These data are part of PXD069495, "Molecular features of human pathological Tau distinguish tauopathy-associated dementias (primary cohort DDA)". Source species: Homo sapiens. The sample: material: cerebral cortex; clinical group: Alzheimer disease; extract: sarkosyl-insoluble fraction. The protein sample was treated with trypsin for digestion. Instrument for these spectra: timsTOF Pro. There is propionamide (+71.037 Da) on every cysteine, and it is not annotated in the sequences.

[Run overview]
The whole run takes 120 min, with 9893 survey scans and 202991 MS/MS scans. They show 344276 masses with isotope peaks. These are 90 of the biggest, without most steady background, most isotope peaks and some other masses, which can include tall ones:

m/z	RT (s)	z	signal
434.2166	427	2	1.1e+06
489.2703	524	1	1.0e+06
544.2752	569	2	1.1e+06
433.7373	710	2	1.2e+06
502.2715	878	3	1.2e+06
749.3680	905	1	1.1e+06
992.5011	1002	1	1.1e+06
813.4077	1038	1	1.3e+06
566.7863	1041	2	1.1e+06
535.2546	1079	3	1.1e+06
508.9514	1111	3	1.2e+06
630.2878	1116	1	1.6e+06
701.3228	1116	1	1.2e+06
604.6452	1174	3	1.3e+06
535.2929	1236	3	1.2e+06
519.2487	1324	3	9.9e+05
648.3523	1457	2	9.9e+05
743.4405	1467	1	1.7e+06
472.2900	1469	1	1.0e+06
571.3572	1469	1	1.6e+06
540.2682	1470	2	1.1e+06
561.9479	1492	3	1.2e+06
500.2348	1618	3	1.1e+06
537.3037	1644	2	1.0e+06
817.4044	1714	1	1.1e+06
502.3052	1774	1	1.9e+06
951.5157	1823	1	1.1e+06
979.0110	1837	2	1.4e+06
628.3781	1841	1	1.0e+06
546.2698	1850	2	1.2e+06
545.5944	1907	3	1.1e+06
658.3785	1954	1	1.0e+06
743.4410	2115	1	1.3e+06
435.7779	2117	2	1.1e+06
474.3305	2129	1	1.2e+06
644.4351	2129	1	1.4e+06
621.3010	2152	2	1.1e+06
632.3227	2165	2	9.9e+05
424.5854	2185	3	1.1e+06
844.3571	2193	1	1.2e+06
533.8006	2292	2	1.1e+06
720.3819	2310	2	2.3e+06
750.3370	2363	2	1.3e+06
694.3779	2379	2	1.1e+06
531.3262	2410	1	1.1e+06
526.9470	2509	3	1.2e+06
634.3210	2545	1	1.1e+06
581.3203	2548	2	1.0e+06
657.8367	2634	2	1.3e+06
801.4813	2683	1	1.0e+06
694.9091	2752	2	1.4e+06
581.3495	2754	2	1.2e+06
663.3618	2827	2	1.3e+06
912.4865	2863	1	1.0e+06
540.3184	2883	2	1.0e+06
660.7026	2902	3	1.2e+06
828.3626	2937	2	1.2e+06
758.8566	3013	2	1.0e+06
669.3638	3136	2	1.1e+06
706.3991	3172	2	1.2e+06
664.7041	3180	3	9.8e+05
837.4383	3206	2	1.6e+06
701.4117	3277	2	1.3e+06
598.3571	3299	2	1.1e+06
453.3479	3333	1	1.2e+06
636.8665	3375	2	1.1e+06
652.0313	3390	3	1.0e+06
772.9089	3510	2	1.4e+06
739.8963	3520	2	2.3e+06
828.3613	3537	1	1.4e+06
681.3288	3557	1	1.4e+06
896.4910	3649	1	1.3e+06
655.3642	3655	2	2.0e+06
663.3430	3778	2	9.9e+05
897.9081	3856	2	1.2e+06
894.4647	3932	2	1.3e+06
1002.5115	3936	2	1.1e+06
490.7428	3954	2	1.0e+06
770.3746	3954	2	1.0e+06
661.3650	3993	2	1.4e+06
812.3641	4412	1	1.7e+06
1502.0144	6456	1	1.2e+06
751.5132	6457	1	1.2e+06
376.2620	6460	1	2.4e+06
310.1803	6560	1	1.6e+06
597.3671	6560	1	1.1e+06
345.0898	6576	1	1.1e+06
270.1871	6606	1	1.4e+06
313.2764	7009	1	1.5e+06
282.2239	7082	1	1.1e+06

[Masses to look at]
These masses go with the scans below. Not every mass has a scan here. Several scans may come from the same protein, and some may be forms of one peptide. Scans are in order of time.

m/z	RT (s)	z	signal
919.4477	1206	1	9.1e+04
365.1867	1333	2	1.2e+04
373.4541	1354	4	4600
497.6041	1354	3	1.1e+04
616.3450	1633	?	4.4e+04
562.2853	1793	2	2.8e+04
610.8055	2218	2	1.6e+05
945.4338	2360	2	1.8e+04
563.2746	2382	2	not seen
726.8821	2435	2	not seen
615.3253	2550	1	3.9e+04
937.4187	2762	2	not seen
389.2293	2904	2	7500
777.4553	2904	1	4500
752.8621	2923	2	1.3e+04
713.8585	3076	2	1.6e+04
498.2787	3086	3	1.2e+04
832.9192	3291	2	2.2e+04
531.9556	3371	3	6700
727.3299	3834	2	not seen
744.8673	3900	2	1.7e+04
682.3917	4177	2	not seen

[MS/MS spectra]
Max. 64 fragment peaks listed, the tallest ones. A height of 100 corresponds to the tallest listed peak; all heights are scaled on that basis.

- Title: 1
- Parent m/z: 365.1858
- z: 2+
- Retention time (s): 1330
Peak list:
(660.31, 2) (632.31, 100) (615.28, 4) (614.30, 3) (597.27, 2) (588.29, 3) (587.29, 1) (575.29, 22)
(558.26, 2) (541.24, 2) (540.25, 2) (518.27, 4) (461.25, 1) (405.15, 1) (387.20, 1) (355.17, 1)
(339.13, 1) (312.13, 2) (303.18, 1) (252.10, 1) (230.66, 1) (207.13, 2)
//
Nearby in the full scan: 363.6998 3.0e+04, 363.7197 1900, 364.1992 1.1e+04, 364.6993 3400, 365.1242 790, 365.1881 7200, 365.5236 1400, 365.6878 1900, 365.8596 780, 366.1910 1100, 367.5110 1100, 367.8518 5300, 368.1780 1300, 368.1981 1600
Identified fragments:
  303.18 y2
  387.20 y3-NH3
  461.25 y4
  518.27 y5
  558.26 y6-NH3
  575.29 y6
  614.30 y7-H2O
  615.28 y7-NH3
  632.31 y7
Potential peptides:
* PGGGGTQR - 99%

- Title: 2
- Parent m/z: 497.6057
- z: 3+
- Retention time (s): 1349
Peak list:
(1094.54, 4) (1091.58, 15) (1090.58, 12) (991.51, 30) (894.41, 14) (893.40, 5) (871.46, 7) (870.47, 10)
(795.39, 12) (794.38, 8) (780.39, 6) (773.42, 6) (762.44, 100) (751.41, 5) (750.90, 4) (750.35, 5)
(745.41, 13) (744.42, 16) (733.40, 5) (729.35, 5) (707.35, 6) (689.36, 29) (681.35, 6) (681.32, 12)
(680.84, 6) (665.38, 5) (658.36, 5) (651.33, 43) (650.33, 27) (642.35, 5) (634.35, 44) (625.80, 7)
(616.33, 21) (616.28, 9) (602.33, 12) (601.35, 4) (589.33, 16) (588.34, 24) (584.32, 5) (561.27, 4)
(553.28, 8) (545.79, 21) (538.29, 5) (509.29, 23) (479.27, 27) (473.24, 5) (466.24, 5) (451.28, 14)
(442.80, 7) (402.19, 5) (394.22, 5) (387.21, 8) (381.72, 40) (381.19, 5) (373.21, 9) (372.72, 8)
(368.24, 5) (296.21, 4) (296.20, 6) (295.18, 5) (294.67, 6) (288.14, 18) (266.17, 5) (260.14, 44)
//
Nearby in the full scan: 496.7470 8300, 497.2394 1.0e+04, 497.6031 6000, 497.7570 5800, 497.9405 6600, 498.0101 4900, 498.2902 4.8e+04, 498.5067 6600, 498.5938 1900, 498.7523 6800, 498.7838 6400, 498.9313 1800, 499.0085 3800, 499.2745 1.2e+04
Identified fragments:
  260.14 a2
  288.14 b2
  373.21 y6-NH3^2
  381.72 y6^2
  387.21 int CLV
  394.22 y3-H2O
  466.24 int DPRP
  479.27 int PRPQ
  509.29 y4
  545.79 y9^2
  602.33 y10^2
  616.33 int PRPQH
  665.38 y5
  680.84 y11-NH3^2
  681.35 y11-NH3^2 13C
  689.36 y11^2
  729.35 b6
  745.41 y6-NH3
  762.44 y6
  991.51 y8
  1090.58 y9
  1091.58 y9 13C
Potential peptides:
* ICLVNDPRPQHK - 99%

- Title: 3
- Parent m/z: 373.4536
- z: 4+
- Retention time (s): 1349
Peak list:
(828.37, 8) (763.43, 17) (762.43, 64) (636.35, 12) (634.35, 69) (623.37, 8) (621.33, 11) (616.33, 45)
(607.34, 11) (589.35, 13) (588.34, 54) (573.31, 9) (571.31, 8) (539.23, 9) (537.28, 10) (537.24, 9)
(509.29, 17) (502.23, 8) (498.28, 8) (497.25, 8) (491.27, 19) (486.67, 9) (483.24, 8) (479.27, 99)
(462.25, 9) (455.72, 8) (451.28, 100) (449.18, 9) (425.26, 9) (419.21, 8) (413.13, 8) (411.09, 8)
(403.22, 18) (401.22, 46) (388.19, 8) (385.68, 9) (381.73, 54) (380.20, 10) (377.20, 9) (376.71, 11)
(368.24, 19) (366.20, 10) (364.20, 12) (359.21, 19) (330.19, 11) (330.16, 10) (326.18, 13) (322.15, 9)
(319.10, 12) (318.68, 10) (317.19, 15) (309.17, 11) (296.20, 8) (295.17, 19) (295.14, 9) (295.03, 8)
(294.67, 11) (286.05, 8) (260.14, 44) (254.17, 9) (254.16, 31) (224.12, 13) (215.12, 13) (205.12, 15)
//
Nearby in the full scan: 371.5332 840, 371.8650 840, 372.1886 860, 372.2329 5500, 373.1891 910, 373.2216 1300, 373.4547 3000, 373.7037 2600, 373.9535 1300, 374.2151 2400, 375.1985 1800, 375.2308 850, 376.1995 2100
Same neutral mass as scan 2, at another charge and at about the same time. The peaks in common include that scan's y4, y6 and y6^2.
Identified fragments:
  260.14 a2
  364.20 y9^3
  381.73 y6^2
  401.22 b3
  479.27 int PRPQ
  483.24 int NDPR
  491.27 y4-H2O
  509.29 y4
  537.28 y9-NH3^2
  616.33 int PRPQH
  762.43 y6
Potential peptides:
* ICLVNDPRPQHK - 70%

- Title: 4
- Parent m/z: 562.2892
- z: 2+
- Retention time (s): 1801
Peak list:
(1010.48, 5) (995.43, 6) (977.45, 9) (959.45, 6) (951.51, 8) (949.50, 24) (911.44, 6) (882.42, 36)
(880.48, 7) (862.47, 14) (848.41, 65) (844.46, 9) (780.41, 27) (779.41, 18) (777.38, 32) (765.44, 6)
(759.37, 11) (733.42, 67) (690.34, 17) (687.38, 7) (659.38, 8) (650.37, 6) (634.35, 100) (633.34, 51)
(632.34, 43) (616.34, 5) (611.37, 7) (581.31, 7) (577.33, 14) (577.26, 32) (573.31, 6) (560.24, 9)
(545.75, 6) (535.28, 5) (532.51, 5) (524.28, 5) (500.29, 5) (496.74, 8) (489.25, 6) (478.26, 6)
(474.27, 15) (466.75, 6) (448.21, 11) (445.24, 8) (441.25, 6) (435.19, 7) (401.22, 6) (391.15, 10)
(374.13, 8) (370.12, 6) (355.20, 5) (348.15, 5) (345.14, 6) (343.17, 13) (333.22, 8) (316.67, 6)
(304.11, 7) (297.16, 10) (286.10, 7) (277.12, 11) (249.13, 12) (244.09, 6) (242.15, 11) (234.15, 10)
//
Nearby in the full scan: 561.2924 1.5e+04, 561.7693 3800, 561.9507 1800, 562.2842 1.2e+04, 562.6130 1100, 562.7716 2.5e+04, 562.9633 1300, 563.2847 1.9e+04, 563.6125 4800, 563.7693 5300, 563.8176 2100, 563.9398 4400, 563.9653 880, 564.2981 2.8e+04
Identified fragments:
  234.15 y2
  244.09 b3-H2O
  286.10 int SSE-H2O
  304.11 int SSE
  333.22 y3
  391.15 b4
  401.22 int VGPF
  577.33 y5
  616.34 y6-H2O
  634.35 y6
  733.42 y7
  844.46 y8-H2O
  862.47 y8
  949.50 y9
  959.45 b10-H2O
  977.45 b10
Potential peptides:
* SSSEVGPFVSK - 99%

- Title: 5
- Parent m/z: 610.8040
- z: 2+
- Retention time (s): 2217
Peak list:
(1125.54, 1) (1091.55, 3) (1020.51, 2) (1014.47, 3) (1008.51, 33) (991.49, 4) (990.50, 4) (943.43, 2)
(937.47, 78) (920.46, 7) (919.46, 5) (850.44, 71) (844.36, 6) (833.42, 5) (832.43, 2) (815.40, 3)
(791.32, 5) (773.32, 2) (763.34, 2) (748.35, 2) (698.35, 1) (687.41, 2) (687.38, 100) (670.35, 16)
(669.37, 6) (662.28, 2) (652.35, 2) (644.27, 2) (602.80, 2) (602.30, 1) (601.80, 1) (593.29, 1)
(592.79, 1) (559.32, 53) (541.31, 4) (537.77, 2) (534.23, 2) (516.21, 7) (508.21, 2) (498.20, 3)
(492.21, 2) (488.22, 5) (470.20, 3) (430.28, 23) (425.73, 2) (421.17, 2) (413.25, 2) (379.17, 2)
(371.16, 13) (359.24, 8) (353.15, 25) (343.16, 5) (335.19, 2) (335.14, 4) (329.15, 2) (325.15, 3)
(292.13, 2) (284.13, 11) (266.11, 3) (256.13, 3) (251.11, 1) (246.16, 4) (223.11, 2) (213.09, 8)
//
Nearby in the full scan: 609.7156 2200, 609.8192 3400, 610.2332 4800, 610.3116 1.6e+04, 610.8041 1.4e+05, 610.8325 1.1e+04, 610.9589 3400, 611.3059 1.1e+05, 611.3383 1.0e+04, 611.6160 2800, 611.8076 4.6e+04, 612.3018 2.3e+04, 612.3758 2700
Identified fragments:
  246.16 y2
  359.24 y3
  413.25 y4-NH3
  430.28 y4
  488.22 int CEAI
  541.31 y5-H2O
  559.32 y5
  601.80 precursor-H2O^2
  602.30 precursor-H2O^2 13C
  602.80 precursor-H2O^2 13C2
  644.27 b5-H2O
  662.28 b5
  773.32 b6-H2O
  791.32 b6
Potential peptides:
* MLGWCEAIAR - 99%

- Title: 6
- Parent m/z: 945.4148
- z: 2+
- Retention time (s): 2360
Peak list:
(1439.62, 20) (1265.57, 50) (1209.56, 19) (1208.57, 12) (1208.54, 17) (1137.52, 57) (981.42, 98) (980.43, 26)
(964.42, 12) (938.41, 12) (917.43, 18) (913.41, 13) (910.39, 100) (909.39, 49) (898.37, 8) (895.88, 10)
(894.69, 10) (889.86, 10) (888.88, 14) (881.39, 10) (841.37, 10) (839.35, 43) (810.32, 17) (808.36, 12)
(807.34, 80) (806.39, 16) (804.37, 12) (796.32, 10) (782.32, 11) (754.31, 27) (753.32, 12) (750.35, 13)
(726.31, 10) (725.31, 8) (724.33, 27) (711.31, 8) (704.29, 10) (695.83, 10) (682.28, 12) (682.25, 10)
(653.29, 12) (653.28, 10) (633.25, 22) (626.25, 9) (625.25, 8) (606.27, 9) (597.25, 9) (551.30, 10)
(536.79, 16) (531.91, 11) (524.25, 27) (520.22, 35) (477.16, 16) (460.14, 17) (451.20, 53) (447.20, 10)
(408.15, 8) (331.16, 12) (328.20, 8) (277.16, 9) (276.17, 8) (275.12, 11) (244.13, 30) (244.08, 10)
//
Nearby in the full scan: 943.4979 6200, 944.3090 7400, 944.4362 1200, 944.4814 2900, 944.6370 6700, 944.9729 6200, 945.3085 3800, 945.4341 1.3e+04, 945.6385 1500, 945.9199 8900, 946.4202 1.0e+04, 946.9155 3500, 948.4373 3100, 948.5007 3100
Identified fragments:
  276.17 y2
  277.16 b2
  451.20 b3
  477.16 int CCGA
  524.25 y4
  597.25 a4
  625.25 b4
  653.29 y5
  682.28 b5
  711.31 y14-H2O^2
  724.33 y6
  753.32 b6
  807.34 y15^2
  810.32 b7
  839.35 y7
  888.88 y16^2
  909.39 b8
  910.39 y8
  917.43 y9-CH4SO
  964.42 y9-NH3
  980.43 b9
  981.42 y9
  1137.52 y11
  1208.57 y12
  1265.57 y13
  1439.62 y14
Potential peptides:
* IYCCGAGVAADAEM[+15.9949]TTR - 99%

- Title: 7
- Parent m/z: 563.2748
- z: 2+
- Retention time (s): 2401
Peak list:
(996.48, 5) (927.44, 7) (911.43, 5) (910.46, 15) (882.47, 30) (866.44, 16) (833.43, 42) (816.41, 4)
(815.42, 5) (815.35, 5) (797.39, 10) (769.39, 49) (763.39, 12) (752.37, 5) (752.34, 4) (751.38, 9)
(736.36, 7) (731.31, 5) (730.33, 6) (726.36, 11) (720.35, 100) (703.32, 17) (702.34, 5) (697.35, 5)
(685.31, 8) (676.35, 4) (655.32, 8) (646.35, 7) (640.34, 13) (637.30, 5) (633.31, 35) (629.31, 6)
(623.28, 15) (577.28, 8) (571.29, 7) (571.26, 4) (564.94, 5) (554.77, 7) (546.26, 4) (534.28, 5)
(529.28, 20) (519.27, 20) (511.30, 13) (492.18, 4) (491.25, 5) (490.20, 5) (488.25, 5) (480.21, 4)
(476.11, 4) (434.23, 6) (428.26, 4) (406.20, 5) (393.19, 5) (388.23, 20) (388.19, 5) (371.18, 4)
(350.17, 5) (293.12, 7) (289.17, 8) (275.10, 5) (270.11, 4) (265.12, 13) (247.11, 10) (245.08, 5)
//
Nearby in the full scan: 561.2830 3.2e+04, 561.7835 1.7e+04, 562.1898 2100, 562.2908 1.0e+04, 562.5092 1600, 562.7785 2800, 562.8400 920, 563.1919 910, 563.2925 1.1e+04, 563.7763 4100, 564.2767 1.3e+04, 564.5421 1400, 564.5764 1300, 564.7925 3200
Identified fragments:
  265.12 a2
  275.10 b2-H2O
  289.17 y3
  293.12 b2
  388.19 b3-H2O
  388.23 y4
  406.20 b3
  519.27 y5
  633.31 y6
  702.34 y7-H2O
  703.32 y7-NH3
  720.35 y7
  815.42 y8-H2O
  816.41 y8-NH3
  833.43 y8
  996.48 y9
Potential peptides:
* EYLSNMVGGR - 99%

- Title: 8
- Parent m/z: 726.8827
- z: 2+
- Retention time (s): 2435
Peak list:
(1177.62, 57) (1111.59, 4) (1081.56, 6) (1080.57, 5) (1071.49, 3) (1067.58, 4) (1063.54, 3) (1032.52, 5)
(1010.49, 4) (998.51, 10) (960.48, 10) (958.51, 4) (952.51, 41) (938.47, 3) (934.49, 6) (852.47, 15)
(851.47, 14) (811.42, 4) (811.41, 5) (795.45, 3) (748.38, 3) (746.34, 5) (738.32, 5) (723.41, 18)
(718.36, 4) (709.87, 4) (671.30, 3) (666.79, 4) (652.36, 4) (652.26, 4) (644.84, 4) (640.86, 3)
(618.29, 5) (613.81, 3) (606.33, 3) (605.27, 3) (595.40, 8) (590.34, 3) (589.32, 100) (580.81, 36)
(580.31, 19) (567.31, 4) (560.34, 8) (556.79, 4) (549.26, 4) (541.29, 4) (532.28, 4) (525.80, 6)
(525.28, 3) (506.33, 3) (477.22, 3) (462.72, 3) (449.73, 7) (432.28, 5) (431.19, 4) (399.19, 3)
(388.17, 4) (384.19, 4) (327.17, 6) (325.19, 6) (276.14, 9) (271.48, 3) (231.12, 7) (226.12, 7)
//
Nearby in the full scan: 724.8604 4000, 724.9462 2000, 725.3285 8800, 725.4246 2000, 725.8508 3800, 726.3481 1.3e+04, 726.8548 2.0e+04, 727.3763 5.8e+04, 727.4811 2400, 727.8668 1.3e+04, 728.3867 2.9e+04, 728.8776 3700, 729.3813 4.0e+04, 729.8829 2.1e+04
Identified fragments:
  226.12 int QP
  276.14 b2
  327.17 int PQT
  384.19 int PQTG
  432.28 y4
  532.28 y10-NH3^2
  560.34 y5
  580.31 y11-H2O^2
  580.81 y11-NH3^2
  589.32 y11^2
  618.29 int PQTGAY
  644.84 y12-NH3^2
  718.36 precursor-NH3^2
  723.41 y6
  851.47 y8
  852.47 y8 13C
  934.49 y9-H2O
  952.51 y9
  1063.54 y10-NH3
  1080.57 y10
  1177.62 y11
Potential peptides:
* FQPQTGAYQTLAK - 99%

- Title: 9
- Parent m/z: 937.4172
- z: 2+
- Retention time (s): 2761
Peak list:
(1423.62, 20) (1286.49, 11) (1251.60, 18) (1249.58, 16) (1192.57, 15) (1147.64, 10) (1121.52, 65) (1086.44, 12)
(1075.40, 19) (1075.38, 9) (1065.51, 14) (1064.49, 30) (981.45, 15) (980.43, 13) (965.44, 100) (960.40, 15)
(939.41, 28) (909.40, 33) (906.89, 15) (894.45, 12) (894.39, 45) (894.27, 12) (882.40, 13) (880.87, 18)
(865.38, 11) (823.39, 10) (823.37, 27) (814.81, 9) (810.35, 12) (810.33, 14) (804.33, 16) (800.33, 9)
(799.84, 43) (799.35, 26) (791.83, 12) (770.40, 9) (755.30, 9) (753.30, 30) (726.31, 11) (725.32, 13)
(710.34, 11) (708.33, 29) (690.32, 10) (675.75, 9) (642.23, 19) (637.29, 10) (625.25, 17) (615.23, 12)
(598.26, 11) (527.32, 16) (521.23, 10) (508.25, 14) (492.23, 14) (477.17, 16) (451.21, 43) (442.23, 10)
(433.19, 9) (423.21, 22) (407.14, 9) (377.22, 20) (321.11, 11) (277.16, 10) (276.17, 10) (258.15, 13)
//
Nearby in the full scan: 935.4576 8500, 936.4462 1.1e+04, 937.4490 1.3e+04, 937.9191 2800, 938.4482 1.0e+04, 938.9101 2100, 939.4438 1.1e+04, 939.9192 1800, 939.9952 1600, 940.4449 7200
Relative to scan 6, this peptide measures about 16.00 Da lighter. Shared peaks include that scan's b2, b3, b4, b6, b7, b8, b9 and y2. Moved by the same mass: scan 6's y4 to 508.25, y5 to 637.29, y6 to 708.33, y7 to 823.37, y8 to 894.39.
Identified fragments:
  276.17 y2
  277.16 b2
  377.22 y3
  423.21 a3
  433.19 b3-H2O
  451.21 b3
  508.25 y4
  625.25 b4
  637.29 y5
  690.32 y6-H2O
  708.33 y6
  753.30 b6
  799.35 y15^2
  810.33 b7
  823.37 y7
  880.87 y16^2
  894.39 y8
  909.40 b8
  965.44 y9
  980.43 b9
  1064.49 y10
  1121.52 y11
  1192.57 y12
  1249.58 y13
  1423.62 y14
Potential peptides:
* IYCCGAGVAADAEMTTR - 99%

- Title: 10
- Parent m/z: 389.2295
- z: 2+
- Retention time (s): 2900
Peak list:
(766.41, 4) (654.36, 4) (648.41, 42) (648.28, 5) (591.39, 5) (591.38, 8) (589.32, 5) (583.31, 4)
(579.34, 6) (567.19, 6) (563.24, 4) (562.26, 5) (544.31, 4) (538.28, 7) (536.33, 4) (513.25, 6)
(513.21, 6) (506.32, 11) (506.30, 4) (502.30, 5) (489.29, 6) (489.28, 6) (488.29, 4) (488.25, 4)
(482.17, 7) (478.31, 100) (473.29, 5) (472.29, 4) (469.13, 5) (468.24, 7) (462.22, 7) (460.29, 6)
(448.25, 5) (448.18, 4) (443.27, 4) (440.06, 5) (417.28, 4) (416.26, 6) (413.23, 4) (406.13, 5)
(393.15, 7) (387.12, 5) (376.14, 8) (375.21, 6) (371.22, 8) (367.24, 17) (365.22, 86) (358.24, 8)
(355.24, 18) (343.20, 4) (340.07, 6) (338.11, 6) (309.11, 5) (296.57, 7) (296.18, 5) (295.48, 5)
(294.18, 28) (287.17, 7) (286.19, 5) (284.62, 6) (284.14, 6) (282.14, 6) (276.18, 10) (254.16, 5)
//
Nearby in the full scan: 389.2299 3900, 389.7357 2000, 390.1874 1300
Identified fragments:
  294.18 y2
  355.24 int GLLA
  365.22 y3
  460.29 y4-H2O
  478.31 y4
  591.39 y5
  648.41 y6
Potential peptides:
* EGLLAFK - 99%

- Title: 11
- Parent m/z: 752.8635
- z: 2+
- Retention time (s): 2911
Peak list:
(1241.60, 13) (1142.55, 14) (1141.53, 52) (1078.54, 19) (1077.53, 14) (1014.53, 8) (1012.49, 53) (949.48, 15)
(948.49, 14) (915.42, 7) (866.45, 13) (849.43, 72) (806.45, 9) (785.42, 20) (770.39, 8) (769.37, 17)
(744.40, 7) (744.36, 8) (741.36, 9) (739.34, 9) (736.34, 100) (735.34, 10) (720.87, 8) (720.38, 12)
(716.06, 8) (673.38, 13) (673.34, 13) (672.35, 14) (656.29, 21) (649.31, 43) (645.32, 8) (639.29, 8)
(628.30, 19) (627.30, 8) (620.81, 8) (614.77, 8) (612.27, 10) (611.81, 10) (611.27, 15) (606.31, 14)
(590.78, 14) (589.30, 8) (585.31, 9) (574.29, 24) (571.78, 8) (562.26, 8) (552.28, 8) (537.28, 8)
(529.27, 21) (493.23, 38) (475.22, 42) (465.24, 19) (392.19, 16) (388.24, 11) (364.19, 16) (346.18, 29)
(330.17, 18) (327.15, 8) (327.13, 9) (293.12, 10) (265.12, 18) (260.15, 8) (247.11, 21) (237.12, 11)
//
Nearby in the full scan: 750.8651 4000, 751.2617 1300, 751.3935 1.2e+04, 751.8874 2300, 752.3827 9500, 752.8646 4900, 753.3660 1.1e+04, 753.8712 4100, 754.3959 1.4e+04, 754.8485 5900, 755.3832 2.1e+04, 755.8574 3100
Identified fragments:
  237.12 a2
  247.11 b2-H2O
  265.12 b2
  293.12 int EY
  330.17 int TVE
  346.18 b3-H2O
  364.19 b3
  388.24 y4
  392.19 int VEY
  465.24 a4
  475.22 b4-H2O
  493.23 b4
  562.26 y10-H2O^2
  611.81 y11-H2O^2
  620.81 y11^2
  628.30 a5
  649.31 y6
  656.29 b5
  672.35 y7-CH4SO
  720.87 precursor-CH4SO^2
  736.34 y7
  744.36 precursor-NH3^2
  769.37 b6
  849.43 y8
  1012.49 y9
  1141.53 y10
Potential peptides:
* YTVEYLSNM[+15.9949]VGGR - 99%

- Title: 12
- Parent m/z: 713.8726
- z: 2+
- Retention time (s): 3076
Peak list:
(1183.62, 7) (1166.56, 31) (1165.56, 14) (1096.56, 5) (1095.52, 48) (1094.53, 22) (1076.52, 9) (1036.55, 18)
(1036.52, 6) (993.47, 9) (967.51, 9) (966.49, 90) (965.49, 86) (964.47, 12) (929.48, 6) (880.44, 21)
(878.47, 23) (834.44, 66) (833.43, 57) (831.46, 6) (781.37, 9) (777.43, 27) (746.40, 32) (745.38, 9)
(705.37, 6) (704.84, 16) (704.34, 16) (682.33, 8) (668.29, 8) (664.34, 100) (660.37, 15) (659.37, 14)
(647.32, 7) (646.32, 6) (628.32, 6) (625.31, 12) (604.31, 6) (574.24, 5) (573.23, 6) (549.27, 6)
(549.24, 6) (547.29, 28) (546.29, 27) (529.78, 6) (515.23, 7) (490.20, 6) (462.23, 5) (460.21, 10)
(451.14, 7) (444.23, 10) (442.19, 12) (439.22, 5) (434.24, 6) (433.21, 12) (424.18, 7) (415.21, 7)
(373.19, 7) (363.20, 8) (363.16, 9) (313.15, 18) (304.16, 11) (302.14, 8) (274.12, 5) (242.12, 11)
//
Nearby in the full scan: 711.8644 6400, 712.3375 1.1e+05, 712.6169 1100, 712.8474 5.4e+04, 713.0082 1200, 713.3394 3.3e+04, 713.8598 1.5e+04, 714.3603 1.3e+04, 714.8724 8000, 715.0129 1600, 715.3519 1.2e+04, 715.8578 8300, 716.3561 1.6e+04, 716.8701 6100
Identified fragments:
  363.16 int GSFA
  373.19 b4-H2O
  434.24 a5
  444.23 b5-H2O
  462.23 b5
  549.27 b6
  647.32 y5-NH3
  664.34 y5
  745.38 b8-H2O
  777.43 y6
  878.47 y7
  965.49 y8
  966.49 y8 13C
  1036.55 y9
  1183.62 y10
Potential peptides:
* VGSFASTLPTYQR - 99%

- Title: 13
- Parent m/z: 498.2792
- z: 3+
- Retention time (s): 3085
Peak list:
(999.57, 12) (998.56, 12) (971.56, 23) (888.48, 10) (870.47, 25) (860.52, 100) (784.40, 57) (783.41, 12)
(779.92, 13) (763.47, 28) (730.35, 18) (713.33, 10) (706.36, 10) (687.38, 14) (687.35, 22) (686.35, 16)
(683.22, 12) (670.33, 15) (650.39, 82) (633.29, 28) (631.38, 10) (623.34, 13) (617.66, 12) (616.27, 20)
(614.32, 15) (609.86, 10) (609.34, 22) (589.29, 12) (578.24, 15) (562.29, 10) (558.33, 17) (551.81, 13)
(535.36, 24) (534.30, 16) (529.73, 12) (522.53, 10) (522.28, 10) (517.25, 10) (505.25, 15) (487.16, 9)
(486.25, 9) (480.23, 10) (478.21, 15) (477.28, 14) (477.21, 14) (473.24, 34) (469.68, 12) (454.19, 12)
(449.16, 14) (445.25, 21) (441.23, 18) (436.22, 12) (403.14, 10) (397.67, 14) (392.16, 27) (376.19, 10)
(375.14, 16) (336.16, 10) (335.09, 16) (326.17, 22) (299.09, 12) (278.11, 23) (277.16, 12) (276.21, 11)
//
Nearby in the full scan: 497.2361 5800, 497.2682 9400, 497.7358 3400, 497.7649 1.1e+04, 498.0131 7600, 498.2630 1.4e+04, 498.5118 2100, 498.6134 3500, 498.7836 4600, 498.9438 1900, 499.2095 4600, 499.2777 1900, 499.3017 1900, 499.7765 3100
Identified fragments:
  277.16 b2
  326.17 int PID
  473.24 int PIDF
  535.36 y4
  551.81 y9^2
  616.27 b5-NH3
  633.29 b5
  650.39 y5
  713.33 b6-NH3
  730.35 b6
  763.47 y6
  860.52 y7
  971.56 y8-NH3
Potential peptides:
* LYNNQPIDFLKK - 99%

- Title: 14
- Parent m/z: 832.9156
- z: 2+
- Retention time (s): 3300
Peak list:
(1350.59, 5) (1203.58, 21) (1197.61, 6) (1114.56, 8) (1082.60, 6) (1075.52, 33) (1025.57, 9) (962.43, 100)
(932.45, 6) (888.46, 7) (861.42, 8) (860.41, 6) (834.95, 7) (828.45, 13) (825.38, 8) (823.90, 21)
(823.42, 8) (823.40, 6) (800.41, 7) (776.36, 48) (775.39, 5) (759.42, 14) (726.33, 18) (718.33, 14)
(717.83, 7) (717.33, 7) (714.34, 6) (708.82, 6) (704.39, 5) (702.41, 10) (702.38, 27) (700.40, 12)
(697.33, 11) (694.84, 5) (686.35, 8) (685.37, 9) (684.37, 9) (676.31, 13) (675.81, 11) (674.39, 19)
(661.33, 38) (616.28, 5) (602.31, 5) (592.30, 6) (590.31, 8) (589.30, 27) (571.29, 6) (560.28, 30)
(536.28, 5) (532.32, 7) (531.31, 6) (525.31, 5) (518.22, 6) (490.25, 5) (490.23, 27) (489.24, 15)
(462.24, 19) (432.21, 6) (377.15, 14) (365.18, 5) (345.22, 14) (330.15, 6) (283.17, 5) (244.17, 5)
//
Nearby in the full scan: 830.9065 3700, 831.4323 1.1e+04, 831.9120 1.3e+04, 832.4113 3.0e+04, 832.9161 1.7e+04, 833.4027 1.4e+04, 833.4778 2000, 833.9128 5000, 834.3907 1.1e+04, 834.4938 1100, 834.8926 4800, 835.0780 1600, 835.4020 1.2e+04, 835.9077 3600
Identified fragments: no assignments
Potential peptides: no reliable match
Some peaks fit a peptide that may have been co-isolated: LVTM[+15.9949]QIWDTAGQER [z=2] - y4 489.24, y5 560.28, b5 589.30, y6 661.33, b6 702.38, y7 776.36, b7 888.46, y8 962.43, y9 1075.52, y10 1203.58

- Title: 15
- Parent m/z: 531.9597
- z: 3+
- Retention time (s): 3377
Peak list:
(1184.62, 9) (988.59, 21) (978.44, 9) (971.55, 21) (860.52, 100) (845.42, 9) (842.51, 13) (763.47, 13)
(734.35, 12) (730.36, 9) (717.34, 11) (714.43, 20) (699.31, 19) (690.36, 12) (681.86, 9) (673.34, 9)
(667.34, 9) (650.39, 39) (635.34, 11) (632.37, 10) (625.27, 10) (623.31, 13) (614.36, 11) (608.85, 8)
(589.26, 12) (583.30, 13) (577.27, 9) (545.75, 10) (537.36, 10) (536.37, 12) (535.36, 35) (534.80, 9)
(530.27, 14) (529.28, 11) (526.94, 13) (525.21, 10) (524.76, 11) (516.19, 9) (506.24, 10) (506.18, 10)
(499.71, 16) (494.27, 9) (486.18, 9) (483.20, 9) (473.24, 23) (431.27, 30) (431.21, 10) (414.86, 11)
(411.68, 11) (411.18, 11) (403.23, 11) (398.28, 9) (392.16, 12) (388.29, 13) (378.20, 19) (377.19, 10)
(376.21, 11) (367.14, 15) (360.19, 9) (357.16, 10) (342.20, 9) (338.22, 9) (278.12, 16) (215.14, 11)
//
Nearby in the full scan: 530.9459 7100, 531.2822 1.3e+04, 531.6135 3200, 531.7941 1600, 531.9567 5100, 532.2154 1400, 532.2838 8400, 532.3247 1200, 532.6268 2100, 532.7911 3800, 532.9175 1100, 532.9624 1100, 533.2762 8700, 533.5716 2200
Compared with scan 13, the neutral mass is about 101.04 Da heavier. Recurring here: scan 13's y4, y5, y6 and y7. Moved by the same mass: scan 13's b2 to 378.20 (b3 here), b5 to 734.35 (b6 here).
Identified fragments:
  215.14 b2
  360.19 b3-H2O
  378.20 b3
  388.29 y3
  392.16 int YNN
  473.24 int PIDF
  535.36 y4
  589.26 b5-NH3
  608.85 y10^2
  632.37 y5-H2O
  650.39 y5
  681.86 y11-NH3^2
  690.36 y11^2
  734.35 b6
  763.47 y6
  842.51 y7-H2O
  860.52 y7
  971.55 y8-NH3
  988.59 y8
Potential peptides:
* TLYNNQPIDFLKK - 99%

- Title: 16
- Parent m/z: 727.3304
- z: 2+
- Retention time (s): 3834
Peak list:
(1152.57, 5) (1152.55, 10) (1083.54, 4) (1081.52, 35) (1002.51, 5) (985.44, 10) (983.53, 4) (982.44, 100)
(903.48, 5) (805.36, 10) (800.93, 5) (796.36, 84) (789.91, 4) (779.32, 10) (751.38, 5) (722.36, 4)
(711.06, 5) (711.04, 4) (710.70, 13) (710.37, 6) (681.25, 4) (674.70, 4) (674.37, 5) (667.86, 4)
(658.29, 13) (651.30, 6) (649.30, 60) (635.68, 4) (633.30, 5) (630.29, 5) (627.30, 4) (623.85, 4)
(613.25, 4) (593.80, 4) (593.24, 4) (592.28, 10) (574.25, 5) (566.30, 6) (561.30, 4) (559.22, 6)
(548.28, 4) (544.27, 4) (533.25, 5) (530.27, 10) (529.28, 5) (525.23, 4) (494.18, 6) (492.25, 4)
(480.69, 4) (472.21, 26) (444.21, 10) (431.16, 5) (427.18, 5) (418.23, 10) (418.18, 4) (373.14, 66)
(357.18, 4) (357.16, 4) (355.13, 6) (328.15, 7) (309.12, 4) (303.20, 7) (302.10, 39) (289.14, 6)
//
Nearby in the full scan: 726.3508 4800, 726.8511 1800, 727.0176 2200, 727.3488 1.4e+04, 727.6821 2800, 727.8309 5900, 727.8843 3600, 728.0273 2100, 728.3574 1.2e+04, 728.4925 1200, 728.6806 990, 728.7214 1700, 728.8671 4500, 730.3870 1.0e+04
Identified fragments:
  302.10 b3
  303.20 y3
  355.13 b4-H2O
  357.18 int GEAV
  373.14 b4
  418.23 y4
  444.21 a5
  472.21 b5
  494.18 int FGCD
  592.28 y5
  649.30 y6
  658.29 b6
  779.32 y7-NH3
  796.36 y7
  805.36 b7
  982.44 y8
  1081.52 y9
  1152.55 y10
Potential peptides:
* DGEAVWFGCDVGK - 99%

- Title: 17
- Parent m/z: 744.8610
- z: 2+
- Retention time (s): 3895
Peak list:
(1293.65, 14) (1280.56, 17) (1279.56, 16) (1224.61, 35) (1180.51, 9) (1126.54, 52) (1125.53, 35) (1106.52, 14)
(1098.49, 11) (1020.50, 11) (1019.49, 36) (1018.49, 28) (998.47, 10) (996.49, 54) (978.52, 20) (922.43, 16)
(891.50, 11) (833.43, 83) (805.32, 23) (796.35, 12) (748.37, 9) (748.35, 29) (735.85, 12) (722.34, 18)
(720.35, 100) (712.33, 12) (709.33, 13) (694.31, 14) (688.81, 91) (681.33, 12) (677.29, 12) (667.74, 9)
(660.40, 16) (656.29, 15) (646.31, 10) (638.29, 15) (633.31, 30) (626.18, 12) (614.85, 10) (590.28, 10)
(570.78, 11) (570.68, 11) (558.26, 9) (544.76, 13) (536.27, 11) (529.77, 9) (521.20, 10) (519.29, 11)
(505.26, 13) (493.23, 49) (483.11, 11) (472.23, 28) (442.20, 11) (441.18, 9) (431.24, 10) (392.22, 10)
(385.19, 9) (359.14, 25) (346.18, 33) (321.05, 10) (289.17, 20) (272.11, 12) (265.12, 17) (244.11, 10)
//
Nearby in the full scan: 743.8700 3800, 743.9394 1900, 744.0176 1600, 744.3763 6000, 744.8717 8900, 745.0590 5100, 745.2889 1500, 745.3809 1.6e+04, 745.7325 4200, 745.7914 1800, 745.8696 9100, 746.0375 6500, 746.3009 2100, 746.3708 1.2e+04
Against scan 11, this peptide measures about 16.01 Da lighter. Recurring here: scan 11's b2, b4 and b5. Moved by the same mass: that scan's y6 to 633.31, y7 to 720.35, y8 to 833.43, y9 to 996.49, y10 to 1125.53.
Identified fragments:
  265.12 b2
  289.17 y3
  346.18 b3-H2O
  493.23 b4
  633.31 y6
  638.29 b5-H2O
  656.29 b5
  720.35 y7
  735.85 precursor-H2O^2
  833.43 y8
  996.49 y9
  1125.53 y10
  1224.61 y11
Potential peptides:
* YTVEYLSNMVGGR - 99%

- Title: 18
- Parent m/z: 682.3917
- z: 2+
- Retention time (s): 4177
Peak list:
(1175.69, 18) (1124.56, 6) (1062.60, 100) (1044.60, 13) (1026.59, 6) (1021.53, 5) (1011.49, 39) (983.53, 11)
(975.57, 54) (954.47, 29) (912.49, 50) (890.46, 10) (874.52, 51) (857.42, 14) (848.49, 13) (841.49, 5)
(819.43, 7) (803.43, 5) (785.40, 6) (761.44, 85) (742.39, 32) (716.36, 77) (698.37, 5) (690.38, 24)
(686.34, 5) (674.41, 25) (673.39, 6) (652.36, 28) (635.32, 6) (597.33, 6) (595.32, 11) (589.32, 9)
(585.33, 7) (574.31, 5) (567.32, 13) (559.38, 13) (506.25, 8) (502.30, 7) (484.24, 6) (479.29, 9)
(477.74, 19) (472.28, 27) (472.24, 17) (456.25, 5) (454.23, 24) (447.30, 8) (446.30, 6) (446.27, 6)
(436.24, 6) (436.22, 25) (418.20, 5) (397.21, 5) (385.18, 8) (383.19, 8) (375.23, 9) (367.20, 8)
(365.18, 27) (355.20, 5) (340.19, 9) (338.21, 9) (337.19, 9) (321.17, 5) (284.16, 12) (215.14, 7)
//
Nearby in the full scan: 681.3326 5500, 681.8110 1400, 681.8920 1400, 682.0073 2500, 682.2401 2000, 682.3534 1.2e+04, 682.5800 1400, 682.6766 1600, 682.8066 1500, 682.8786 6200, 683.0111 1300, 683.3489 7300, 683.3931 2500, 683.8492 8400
Identified fragments:
  284.16 b3-H2O
  446.30 y4
  472.24 b5-H2O
  479.29 y9-H2O^2
  559.38 y5
  585.33 b6-H2O
  674.41 y6
  761.44 y7
  874.52 y8
  975.57 y9
  1044.60 y10-H2O
  1062.60 y10
  1175.69 y11
Potential peptides:
* STISTLSDISVLK - 99%

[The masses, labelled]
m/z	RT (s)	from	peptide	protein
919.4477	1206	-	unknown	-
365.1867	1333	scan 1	PGGGGTQR	AUH
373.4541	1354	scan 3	ICLVNDPRPQHK (uncertain)	BLMH, if the peptide is right
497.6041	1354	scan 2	ICLVNDPRPQHK	BLMH
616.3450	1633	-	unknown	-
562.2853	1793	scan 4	SSSEVGPFVSK	AUH
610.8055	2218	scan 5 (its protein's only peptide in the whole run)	MLGWCEAIAR	MARCHF1 (rests on one peptide)
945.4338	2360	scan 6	IYCCGAGVAADAEM[+15.9949]TTR	PSMB10
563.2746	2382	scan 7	EYLSNMVGGR	BLMH
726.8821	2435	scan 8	FQPQTGAYQTLAK	SEC24C
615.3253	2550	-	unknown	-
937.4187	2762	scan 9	IYCCGAGVAADAEMTTR	PSMB10
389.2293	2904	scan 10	EGLLAFK	AUH
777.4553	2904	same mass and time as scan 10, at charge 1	EGLLAFK	AUH
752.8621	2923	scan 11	YTVEYLSNM[+15.9949]VGGR	BLMH
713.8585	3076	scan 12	VGSFASTLPTYQR	EFR3B
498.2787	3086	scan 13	LYNNQPIDFLKK	BLMH
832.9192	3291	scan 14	unknown	-
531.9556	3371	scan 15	TLYNNQPIDFLKK	BLMH
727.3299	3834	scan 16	DGEAVWFGCDVGK	BLMH
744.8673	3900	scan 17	YTVEYLSNMVGGR	BLMH
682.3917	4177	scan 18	STISTLSDISVLK	EFR3B

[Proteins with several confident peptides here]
- Scans 1, 4 and 10: 3 peptides of Methylglutaconyl-CoA hydratase, mitochondrial (AUH, Q13825). These scans cover residues 150-160, 216-223 and 323-329 of its 339 residues.
- Scans 2, 7, 11, 13, 15, 16 and 17: 6 peptides of Bleomycin hydrolase (BLMH, Q13867). These scans cover residues 268-279, 284-296, 298-310 and 318-330 of its 455 residues. Scan 3 may belong here too.
- Scans 12 and 18: 2 peptides of Protein EFR3 homolog B (EFR3B, Q9Y2G0). These scans cover residues 382-394 and 492-504 of its 817 residues.